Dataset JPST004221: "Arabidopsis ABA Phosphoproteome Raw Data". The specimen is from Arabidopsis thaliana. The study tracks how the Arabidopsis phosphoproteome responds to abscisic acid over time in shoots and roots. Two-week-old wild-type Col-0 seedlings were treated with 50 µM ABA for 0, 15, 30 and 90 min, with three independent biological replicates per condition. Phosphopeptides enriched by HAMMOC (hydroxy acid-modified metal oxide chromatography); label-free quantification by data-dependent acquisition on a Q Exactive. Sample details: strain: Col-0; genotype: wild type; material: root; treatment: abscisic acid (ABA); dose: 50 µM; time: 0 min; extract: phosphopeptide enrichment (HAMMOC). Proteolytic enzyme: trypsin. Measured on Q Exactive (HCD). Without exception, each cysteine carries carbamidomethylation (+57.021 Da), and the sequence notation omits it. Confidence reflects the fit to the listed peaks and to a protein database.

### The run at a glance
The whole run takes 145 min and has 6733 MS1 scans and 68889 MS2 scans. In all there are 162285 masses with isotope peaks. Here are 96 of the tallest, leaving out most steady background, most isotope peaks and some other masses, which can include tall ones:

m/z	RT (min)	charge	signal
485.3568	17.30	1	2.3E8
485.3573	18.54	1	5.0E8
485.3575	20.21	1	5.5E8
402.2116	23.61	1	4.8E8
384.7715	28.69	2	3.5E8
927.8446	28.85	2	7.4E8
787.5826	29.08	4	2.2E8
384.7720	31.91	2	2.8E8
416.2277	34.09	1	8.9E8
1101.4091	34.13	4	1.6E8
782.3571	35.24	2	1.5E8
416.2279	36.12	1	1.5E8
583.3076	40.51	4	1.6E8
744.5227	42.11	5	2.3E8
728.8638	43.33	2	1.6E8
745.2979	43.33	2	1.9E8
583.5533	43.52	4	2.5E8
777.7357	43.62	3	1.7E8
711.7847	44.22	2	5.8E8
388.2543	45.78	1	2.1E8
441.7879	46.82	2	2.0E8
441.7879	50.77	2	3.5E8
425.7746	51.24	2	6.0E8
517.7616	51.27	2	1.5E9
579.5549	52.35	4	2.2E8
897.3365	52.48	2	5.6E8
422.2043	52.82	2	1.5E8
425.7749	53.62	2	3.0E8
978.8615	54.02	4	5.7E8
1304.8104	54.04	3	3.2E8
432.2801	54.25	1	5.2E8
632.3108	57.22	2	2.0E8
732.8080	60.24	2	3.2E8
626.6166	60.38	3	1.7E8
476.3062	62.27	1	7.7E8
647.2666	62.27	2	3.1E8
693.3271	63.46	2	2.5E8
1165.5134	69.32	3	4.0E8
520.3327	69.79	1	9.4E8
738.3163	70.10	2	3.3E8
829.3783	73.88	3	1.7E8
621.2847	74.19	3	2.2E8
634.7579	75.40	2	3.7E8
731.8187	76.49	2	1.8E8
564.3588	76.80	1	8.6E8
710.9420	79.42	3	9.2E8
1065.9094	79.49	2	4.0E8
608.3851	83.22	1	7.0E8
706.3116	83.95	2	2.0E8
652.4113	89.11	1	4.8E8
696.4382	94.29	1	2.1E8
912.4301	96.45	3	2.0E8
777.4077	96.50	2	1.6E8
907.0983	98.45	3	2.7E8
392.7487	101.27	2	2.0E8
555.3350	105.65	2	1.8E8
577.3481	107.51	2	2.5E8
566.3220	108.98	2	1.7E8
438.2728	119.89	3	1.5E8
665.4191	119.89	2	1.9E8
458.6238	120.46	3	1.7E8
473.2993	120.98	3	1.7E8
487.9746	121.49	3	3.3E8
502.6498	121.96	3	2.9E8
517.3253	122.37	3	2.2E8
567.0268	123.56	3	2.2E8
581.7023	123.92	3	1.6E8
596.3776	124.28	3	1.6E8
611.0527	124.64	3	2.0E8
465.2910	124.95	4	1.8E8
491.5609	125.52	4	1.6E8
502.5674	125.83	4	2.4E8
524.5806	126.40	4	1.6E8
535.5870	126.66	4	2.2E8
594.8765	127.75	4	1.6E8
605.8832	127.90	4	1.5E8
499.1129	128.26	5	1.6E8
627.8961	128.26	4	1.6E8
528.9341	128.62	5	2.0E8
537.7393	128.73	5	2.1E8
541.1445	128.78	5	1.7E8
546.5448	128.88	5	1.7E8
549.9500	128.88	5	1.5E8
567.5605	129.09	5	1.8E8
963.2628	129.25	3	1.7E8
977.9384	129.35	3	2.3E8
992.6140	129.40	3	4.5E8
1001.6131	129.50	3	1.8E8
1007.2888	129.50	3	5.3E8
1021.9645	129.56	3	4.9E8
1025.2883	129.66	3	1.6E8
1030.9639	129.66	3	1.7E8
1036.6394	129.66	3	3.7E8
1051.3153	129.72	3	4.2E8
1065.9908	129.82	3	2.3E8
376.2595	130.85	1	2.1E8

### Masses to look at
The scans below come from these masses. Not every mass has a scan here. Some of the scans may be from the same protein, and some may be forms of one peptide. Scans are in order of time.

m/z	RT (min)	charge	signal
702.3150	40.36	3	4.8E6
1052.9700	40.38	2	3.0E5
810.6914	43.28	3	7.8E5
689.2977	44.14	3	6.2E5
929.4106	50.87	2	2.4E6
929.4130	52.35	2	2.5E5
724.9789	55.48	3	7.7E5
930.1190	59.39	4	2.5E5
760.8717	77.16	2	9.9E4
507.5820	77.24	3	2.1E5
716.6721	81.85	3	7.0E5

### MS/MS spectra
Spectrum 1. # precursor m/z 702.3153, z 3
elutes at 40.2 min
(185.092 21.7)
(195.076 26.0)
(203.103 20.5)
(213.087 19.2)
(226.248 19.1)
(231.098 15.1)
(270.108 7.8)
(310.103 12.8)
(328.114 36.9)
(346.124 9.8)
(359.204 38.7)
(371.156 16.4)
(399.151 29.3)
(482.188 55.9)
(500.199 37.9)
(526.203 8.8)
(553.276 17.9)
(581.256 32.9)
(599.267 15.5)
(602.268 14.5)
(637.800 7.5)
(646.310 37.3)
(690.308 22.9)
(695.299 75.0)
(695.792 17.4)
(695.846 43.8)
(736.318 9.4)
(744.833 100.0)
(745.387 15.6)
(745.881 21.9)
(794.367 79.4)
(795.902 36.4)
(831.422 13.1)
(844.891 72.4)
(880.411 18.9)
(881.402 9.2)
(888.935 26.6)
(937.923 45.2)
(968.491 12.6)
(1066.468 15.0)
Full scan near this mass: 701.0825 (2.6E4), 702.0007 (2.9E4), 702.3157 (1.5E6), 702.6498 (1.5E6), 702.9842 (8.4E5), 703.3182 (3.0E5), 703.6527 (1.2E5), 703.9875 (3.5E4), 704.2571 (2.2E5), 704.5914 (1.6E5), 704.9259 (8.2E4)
Peak identities: 359.204 y3, 526.203 y4, 1066.468 y9, 602.268 y10^2+, 695.299 y12^2+, 744.833 y13^2+, 794.367 y14^2+, 844.891 y15^2+, 880.411 y16^2+, 937.923 y17^2+, 231.098 b2, 346.124 b3, 968.491 y9-H3PO4, 553.276 y10-H3PO4^2+, 646.310 y12-H3PO4^2+, 695.846 y13-H3PO4^2+, 736.318 y13-NH3^2+, 795.902 y15-H3PO4^2+, 831.422 y16-H3PO4^2+, 888.935 y17-H3PO4^2+, 213.087 b2-H2O, 328.114 b3-H2O, 399.151 b4-H2O, 500.199 b5-H2O, 599.267 b6-H2O, 203.103 a2, 185.092 internal PS
Candidates, best first: {"ETDATVVGEHGQNLQS[Phospho]PSR": "high, 99%"}

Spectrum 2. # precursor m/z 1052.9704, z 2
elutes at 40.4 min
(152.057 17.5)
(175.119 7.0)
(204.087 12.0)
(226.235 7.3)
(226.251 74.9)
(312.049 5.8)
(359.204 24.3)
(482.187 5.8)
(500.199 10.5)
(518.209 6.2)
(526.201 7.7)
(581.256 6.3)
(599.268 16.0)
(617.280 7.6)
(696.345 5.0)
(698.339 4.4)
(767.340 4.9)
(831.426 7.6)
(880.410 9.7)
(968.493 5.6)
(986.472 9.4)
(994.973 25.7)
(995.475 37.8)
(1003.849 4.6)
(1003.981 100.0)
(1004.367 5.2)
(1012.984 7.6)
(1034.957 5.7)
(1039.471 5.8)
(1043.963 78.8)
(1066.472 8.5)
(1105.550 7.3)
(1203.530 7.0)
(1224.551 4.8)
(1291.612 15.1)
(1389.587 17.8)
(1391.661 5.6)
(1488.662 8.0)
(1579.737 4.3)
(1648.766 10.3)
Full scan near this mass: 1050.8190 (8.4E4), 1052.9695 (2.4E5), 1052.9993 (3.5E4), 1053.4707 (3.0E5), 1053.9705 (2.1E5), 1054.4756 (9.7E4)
Same neutral mass as scan 1, in a different charge state and at about the same time. Recurring here: that scan's y3, y4, y9 and y16^2+.
Peak identities: 175.119 y1, 359.204 y3, 526.201 y4, 767.340 y6, 1066.472 y9, 1203.530 y10, 1389.587 y12, 1488.662 y13, 880.410 y16^2+, 518.209 b5, 617.280 b6, 1039.471 b10, 1224.551 b12, 1579.737 b15, 968.493 y9-H3PO4, 1105.550 y10-H3PO4, 1291.612 y12-H3PO4, 831.426 y16-H3PO4^2+, 500.199 b5-H2O, 599.268 b6-H2O, 698.339 b7-H2O, 1648.766 b16-H3PO4, 1003.981 p-H3PO4^2+, 1043.963 p-H2O^2+
Candidates, best first: {"ETDATVVGEHGQNLQS[Phospho]PSR": "high, 98%"}

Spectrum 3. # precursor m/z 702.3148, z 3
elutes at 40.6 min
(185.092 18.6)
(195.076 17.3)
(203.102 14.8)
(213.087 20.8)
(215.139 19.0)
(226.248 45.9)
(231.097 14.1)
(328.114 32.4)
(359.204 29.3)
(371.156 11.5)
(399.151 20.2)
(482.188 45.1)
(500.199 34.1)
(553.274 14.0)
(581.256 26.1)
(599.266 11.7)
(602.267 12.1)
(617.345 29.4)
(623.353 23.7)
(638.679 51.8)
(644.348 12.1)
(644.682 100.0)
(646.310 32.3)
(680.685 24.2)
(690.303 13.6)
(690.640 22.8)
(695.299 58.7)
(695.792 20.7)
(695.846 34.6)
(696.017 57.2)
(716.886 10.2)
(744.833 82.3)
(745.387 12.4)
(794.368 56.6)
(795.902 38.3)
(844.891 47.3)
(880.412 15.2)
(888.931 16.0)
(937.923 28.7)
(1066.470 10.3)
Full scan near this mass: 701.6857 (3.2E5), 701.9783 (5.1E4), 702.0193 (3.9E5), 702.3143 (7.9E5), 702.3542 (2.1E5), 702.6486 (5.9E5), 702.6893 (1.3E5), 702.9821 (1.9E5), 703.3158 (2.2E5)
The same precursor as scan 1 and at about the same time. The peaks in common include that scan's y9, y10^2+, y12^2+, y13^2+, y14^2+, y15^2+, y16^2+ and y17^2+.
Peak identities: 359.204 y3, 1066.470 y9, 602.267 y10^2+, 695.299 y12^2+, 744.833 y13^2+, 794.368 y14^2+, 844.891 y15^2+, 880.412 y16^2+, 937.923 y17^2+, 231.097 b2, 553.274 y10-H3PO4^2+, 646.310 y12-H3PO4^2+, 695.846 y13-H3PO4^2+, 795.902 y15-H3PO4^2+, 888.931 y17-H3PO4^2+, 213.087 b2-H2O, 328.114 b3-H2O, 399.151 b4-H2O, 500.199 b5-H2O, 599.266 b6-H2O, 203.102 a2, 185.092 internal PS
Candidates, best first: {"ETDATVVGEHGQNLQS[Phospho]PSR": "high, 99%"}

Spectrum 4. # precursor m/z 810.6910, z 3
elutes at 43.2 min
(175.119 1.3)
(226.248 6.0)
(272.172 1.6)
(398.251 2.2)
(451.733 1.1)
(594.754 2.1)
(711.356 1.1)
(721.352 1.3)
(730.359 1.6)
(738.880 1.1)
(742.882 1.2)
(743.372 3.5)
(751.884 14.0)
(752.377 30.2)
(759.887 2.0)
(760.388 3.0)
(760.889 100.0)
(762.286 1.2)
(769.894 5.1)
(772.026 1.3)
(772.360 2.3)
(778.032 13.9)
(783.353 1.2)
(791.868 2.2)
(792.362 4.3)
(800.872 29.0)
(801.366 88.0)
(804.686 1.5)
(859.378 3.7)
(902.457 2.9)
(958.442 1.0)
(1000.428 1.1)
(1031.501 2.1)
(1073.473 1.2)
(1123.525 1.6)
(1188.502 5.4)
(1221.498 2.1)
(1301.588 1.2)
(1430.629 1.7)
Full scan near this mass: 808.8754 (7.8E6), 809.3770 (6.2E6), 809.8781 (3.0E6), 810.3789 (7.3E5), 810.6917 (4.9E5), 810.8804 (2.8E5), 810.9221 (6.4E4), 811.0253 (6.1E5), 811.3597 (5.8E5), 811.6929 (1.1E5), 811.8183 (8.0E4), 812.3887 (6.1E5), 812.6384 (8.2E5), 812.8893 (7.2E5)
Peak identities: 1000.428 y8, 859.378 b7, 958.442 b8, 1073.473 b9, 1188.502 b10, 594.754 b10^2+, 1301.588 b11, 1430.629 b12, 902.457 y8-H3PO4, 451.733 y8-H3PO4^2+, 1031.501 y9-H3PO4, 778.032 p-H3PO4^3+, 804.686 p-H2O^3+
Candidates, best first: {"IRTDDEEVDDLETAS[Phospho]QEKEK": "low, 60%", "IRTDDEEVDDLET[Phospho]ASQEKEK": "very low, 30%"}
The fragments leave the site open.

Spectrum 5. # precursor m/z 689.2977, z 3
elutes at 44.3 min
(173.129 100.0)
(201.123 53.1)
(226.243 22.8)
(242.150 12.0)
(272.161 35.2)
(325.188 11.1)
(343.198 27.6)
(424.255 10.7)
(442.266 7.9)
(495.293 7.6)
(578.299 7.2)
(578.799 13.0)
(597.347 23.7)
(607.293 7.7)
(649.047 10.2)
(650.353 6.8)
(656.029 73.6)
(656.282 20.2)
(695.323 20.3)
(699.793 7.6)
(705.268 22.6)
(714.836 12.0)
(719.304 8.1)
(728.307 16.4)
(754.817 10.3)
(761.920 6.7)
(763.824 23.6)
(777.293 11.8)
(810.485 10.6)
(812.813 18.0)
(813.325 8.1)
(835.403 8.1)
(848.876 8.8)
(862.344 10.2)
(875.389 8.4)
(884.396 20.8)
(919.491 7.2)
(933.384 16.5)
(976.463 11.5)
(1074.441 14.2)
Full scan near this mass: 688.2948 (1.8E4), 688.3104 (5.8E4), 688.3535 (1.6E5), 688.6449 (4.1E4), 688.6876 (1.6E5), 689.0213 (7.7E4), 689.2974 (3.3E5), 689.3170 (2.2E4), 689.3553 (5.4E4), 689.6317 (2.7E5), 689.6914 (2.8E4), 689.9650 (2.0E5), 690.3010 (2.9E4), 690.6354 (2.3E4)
Peak identities: 695.323 y6, 1074.441 y9, 705.268 y12^2+, 777.293 y14^2+, 812.813 y15^2+, 862.344 y16^2+, 933.384 y18^2+, 201.123 b2, 272.161 b3, 343.198 b4, 442.266 b5, 597.347 y6-H3PO4, 976.463 y9-H3PO4, 656.282 y12-H3PO4^2+, 699.793 y13-H3PO4^2+, 728.307 y14-H3PO4^2+, 763.824 y15-H3PO4^2+, 848.876 y17-H3PO4^2+, 884.396 y18-H3PO4^2+, 325.188 b4-H2O, 424.255 b5-H2O, 495.293 b6-H2O, 173.129 a2, 242.150 internal VAA
Candidates, best first: {"TVAAVAGSPGT[Phospho]PTT[Phospho]PGS[Phospho]ARK": "medium, 75%", "TVAAVAGSPGT[Phospho]PT[Phospho]TPGS[Phospho]ARK": "very low, 15%"}
The fragments leave the site open.

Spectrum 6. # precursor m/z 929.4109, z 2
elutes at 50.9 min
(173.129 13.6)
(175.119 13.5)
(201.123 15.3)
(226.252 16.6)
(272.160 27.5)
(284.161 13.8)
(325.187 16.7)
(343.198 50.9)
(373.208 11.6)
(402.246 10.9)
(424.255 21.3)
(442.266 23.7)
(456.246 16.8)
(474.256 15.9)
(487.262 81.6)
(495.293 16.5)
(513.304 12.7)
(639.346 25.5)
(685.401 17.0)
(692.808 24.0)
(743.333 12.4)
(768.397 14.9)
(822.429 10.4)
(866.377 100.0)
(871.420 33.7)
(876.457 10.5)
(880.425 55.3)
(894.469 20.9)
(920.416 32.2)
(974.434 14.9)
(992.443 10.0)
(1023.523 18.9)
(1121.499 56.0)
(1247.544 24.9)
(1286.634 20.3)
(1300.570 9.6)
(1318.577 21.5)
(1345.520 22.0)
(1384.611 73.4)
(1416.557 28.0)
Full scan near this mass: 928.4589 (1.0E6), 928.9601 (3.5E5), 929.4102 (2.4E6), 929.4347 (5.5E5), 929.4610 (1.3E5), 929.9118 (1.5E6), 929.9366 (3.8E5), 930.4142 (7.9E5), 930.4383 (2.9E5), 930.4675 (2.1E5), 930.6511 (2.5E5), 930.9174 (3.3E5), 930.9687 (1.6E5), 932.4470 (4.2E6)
Peak identities: 175.119 y1, 487.262 y5, 866.377 y8, 1121.499 y11, 1345.520 y13, 1416.557 y14, 201.123 b2, 272.160 b3, 343.198 b4, 442.266 b5, 513.304 b6, 992.443 b11, 768.397 y8-H3PO4, 1023.523 y11-H3PO4, 1247.544 y13-H3PO4, 1318.577 y14-H3PO4, 325.187 b4-H2O, 424.255 b5-H2O, 495.293 b6-H2O, 639.346 b8-H3PO4, 894.469 b11-H3PO4, 974.434 b11-H2O, 173.129 a2, 880.425 p-H3PO4^2+
Candidates, best first: {"TVAAVAGS[Phospho]PGTPTT[Phospho]PGSAR": "medium, 80%", "TVAAVAGS[Phospho]PGTPT[Phospho]TPGSAR": "very low, 15%"}
The fragments leave the site open.

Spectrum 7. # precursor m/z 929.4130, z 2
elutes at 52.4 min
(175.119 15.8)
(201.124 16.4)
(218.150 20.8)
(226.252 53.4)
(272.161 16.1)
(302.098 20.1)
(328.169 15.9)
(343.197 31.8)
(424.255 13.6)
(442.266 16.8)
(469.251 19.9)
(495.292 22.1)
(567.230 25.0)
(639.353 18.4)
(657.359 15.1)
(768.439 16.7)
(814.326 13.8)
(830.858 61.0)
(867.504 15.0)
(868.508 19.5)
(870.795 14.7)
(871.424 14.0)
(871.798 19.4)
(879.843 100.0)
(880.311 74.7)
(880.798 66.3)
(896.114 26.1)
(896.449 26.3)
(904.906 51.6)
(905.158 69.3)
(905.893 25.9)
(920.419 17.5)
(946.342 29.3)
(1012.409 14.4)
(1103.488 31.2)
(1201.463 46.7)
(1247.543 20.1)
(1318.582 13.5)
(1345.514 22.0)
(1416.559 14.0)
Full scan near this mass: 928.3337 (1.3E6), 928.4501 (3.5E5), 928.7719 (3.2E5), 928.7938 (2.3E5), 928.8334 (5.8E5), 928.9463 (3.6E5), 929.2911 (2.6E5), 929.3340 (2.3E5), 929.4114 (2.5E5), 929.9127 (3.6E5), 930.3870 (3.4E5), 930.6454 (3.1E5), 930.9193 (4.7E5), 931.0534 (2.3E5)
Peak identities: 175.119 y1, 567.230 y5, 946.342 y8, 1201.463 y11, 1345.514 y13, 1416.559 y14, 201.124 b2, 272.161 b3, 343.197 b4, 442.266 b5, 657.359 b8, 469.251 y5-H3PO4, 1103.488 y11-H3PO4, 1247.543 y13-H3PO4, 1318.582 y14-H3PO4, 424.255 b5-H2O, 495.292 b6-H2O
Candidates, best first: {"TVAAVAGSPGTPTT[Phospho]PGS[Phospho]AR": "medium, 65%", "TVAAVAGSPGTPT[Phospho]TPGS[Phospho]AR": "very low, 20%", "TVAAVAGSPGT[Phospho]PTTPGS[Phospho]AR": "very low, 15%"}
The fragments leave the site open.

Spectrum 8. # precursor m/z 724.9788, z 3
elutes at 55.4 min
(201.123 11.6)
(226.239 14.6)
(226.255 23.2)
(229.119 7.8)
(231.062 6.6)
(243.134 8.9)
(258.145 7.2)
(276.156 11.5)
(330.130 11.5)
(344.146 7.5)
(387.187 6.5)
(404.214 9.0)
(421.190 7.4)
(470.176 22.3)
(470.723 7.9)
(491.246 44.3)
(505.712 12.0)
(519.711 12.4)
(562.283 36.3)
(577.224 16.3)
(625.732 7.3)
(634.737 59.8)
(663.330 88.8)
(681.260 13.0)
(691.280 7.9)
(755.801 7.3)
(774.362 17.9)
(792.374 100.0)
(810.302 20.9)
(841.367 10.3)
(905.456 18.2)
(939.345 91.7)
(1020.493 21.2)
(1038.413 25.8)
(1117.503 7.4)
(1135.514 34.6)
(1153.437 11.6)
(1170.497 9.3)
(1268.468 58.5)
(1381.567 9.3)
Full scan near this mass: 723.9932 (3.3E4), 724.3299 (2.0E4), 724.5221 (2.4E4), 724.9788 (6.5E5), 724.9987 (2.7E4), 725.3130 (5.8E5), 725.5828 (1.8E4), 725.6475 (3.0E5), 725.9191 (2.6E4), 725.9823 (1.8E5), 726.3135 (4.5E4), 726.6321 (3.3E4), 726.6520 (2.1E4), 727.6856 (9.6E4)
Peak identities: 276.156 y2, 404.214 y3, 491.246 y4, 562.283 y5, 663.330 y6, 792.374 y7, 905.456 y8, 1020.493 y9, 1135.514 y10, 681.260 b5, 810.302 b6, 939.345 b7, 470.176 b7^2+, 1038.413 b8, 519.711 b8^2+, 1153.437 b9, 577.224 b9^2+, 1268.468 b10, 634.737 b10^2+, 691.280 b11^2+, 755.801 b12^2+, 258.145 y2-H2O, 387.187 y3-NH3, 774.362 y7-H2O, 1117.503 y10-H2O, 841.367 b7-H3PO4, 421.190 b7-H3PO4^2+, 470.723 b8-H3PO4^2+, 1170.497 b10-H3PO4, 625.732 b10-H2O^2+, 201.123 internal EV-CO, 229.119 internal EV, 231.062 internal DD, 243.134 internal LE, 330.130 internal VDD, 344.146 internal EVD
Candidates, best first: {"IRT[Phospho]DDEEVDDLETASQEK": "high, 99%"}

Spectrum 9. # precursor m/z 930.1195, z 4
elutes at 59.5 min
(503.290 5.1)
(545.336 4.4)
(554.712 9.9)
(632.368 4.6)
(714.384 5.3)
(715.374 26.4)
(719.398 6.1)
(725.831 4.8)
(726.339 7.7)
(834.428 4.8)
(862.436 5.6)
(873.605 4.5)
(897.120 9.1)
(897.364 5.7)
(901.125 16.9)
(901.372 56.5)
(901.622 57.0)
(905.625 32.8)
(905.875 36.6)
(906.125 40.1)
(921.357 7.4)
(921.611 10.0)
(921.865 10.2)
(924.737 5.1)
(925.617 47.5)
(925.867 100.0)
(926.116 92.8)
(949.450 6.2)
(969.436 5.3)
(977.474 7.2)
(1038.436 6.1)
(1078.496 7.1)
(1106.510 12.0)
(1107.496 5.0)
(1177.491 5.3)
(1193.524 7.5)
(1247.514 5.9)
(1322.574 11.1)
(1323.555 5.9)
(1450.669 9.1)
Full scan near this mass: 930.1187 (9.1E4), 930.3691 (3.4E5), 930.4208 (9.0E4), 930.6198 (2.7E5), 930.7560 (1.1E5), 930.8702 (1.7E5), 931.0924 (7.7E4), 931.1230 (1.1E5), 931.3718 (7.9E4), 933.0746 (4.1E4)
Peak identities: 545.336 y5, 632.368 y6, 719.398 y7, 834.428 y8, 949.450 y9, 1078.496 y10, 1193.524 y11, 1322.574 y12, 1450.669 y13, 725.831 y13^2+, 969.436 y17^2+, 1177.491 y21^2+, 1247.514 y23-H3PO4^2+, 554.712 b9-H2O^2+, 905.625 p-H3PO4^4+, 925.617 p-H2O^4+, 925.867 p-NH3^4+, 726.339 y13^2+ M+1, 905.875 p-H3PO4^4+ M+1, 906.125 p-H3PO4^4+ M+2, 926.116 p-NH3^4+ M+1
Candidates, best first: {"ENKEDEEHDAS[Phospho]GDEDEQMVKEDEDDSSSLGLR": "fairly high, 90%"}

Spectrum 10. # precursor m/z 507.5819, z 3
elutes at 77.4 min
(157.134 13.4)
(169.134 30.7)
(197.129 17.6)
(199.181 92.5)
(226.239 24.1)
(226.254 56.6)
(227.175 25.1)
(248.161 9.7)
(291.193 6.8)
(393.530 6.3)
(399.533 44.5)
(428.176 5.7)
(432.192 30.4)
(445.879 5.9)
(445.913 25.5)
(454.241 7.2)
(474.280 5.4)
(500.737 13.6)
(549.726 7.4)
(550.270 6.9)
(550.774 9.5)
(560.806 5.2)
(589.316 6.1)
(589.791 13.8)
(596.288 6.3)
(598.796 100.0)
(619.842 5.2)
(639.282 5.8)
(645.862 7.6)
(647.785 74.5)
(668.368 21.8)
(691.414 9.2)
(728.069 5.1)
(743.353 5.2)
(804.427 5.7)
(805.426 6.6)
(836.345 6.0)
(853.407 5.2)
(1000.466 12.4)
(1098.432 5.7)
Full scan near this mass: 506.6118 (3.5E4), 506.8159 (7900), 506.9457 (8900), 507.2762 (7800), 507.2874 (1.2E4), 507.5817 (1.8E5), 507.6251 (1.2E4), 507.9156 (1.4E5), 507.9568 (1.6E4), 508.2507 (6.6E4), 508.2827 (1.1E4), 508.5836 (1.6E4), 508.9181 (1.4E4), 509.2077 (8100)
Peak identities: 248.161 y2, 836.345 y6, 1098.432 y8, 549.726 y8^2+, 647.785 y10^2+, 432.192 y10^3+, 227.175 b2, 454.241 y4-H3PO4, 1000.466 y8-H3PO4, 500.737 y8-H3PO4^2+, 550.270 y9-H3PO4^2+, 598.796 y10-H3PO4^2+, 199.181 a2, 169.134 internal PV-CO, 197.129 internal PV, 743.353 internal PVFDHF
Candidates, best first: {"LLPVFDHFHS[Phospho]TK": "fairly high, 95%"}

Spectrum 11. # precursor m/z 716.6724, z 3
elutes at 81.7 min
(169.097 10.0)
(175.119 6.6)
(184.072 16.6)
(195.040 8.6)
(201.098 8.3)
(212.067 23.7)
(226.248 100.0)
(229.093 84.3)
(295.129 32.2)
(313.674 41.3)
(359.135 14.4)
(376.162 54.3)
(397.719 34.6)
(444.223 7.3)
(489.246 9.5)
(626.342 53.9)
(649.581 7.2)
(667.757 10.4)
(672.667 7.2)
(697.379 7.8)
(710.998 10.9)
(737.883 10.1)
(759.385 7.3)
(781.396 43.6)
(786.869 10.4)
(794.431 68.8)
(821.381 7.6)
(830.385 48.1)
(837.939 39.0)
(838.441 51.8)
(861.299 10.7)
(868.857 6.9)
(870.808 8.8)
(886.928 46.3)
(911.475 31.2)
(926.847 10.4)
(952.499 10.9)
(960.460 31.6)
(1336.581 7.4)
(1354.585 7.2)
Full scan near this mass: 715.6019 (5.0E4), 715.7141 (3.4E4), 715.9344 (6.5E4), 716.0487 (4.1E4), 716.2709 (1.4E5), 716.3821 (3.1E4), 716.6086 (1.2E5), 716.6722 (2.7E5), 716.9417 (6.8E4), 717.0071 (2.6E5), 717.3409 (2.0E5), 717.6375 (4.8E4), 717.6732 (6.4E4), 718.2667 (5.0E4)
Peak identities: 175.119 y1, 626.342 y5, 313.674 y5^2+, 697.379 y6, 794.431 y7, 397.719 y7^2+, 952.499 y9, 786.869 y14^2+, 830.385 y15^2+, 886.928 y16^2+, 960.460 y17^2+, 229.093 b2, 376.162 b3, 489.246 b4, 1354.585 b12, 737.883 y14-H3PO4^2+, 781.396 y15-H3PO4^2+, 821.381 y15-H2O^2+, 837.939 y16-H3PO4^2+, 911.475 y17-H3PO4^2+, 212.067 b2-NH3, 359.135 b3-NH3, 201.098 a2, 710.998 p-NH3^3+, 169.097 internal PA, 838.441 y16-H3PO4^2+ M+1
Candidates, best first: {"NNFISDRPAT[Phospho]GTPAPWAPR": "fairly high, 90%", "NNFISDRPATGT[Phospho]PAPWAPR": "very low, 5%"}
The fragments leave the site open.

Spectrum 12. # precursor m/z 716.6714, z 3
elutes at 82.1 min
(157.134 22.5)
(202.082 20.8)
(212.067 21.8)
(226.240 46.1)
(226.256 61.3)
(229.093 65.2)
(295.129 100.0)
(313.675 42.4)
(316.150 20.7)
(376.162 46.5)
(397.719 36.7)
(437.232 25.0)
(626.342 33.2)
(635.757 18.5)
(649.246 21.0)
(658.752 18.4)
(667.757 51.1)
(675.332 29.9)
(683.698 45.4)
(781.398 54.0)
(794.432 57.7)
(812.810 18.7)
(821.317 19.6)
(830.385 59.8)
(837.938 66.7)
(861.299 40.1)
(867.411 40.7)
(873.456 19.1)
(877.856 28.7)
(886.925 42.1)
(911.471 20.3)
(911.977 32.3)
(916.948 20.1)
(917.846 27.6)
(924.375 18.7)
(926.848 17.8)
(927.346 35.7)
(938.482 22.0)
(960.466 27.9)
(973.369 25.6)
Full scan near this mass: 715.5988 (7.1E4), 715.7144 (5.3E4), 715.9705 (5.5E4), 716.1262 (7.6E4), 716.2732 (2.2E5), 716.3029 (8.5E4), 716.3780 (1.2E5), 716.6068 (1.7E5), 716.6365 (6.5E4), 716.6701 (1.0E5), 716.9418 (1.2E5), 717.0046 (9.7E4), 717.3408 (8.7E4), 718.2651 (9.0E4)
Peak identities: 626.342 y5, 313.675 y5^2+, 794.432 y7, 397.719 y7^2+, 830.385 y15^2+, 886.925 y16^2+, 960.466 y17^2+, 229.093 b2, 376.162 b3, 781.398 y15-H3PO4^2+, 837.938 y16-H3PO4^2+, 911.471 y17-H3PO4^2+, 212.067 b2-NH3, 316.150 internal ISD, 911.977 y17-H3PO4^2+ M+1
Candidates, best first: {"NNFISDRPAT[Phospho]GTPAPWAPR": "low, 45%", "NNFISDRPATGT[Phospho]PAPWAPR": "very low, 35%", "NNFIS[Phospho]DRPATGTPAPWAPR": "very low, 10%"}
The fragments leave the site open.

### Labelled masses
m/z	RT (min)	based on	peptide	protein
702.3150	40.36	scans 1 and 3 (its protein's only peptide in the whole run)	ETDATVVGEHGQNLQS[Phospho]PSR	ARR2 (rests on one peptide)
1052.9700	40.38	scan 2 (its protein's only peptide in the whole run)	ETDATVVGEHGQNLQS[Phospho]PSR	ARR2 (rests on one peptide)
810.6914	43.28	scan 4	IRTDDEEVDDLETAS[Phospho]QEKEK (site uncertain)	Stress response protein (A0A5S9WQY2)
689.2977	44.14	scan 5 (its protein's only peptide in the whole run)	TVAAVAGSPGT[Phospho]PTT[Phospho]PGS[Phospho]ARK (site uncertain)	DRMH1 (rests on one peptide)
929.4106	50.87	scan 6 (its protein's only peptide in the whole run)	TVAAVAGS[Phospho]PGTPTT[Phospho]PGSAR (site uncertain)	DRMH1 (rests on one peptide)
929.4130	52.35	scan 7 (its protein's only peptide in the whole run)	TVAAVAGSPGTPTT[Phospho]PGS[Phospho]AR (site uncertain)	DRMH1 (rests on one peptide)
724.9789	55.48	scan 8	IRT[Phospho]DDEEVDDLETASQEK	Stress response protein (A0A5S9WQY2)
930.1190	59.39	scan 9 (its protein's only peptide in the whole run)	ENKEDEEHDAS[Phospho]GDEDEQMVKEDEDDSSSLGLR	WRKY9 (rests on one peptide)
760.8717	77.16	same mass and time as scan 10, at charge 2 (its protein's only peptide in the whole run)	LLPVFDHFHS[Phospho]TK	ATG18G (rests on one peptide)
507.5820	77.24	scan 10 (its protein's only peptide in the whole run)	LLPVFDHFHS[Phospho]TK	ATG18G (rests on one peptide)
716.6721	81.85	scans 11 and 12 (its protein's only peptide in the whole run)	NNFISDRPAT[Phospho]GTPAPWAPR (site uncertain)	NUP133 (rests on one peptide)

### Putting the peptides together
- Scans 4 and 8: 2 peptides of Stress response protein (At1g60640, A0A5S9WQY2). These scans cover residues 152-171 of its 340 residues.
- Scans 5, 6 and 7: 2 peptides of Dormancy-associated protein homolog 1 (DRMH1, P93017). These scans cover residues 40-59 of its 108 residues.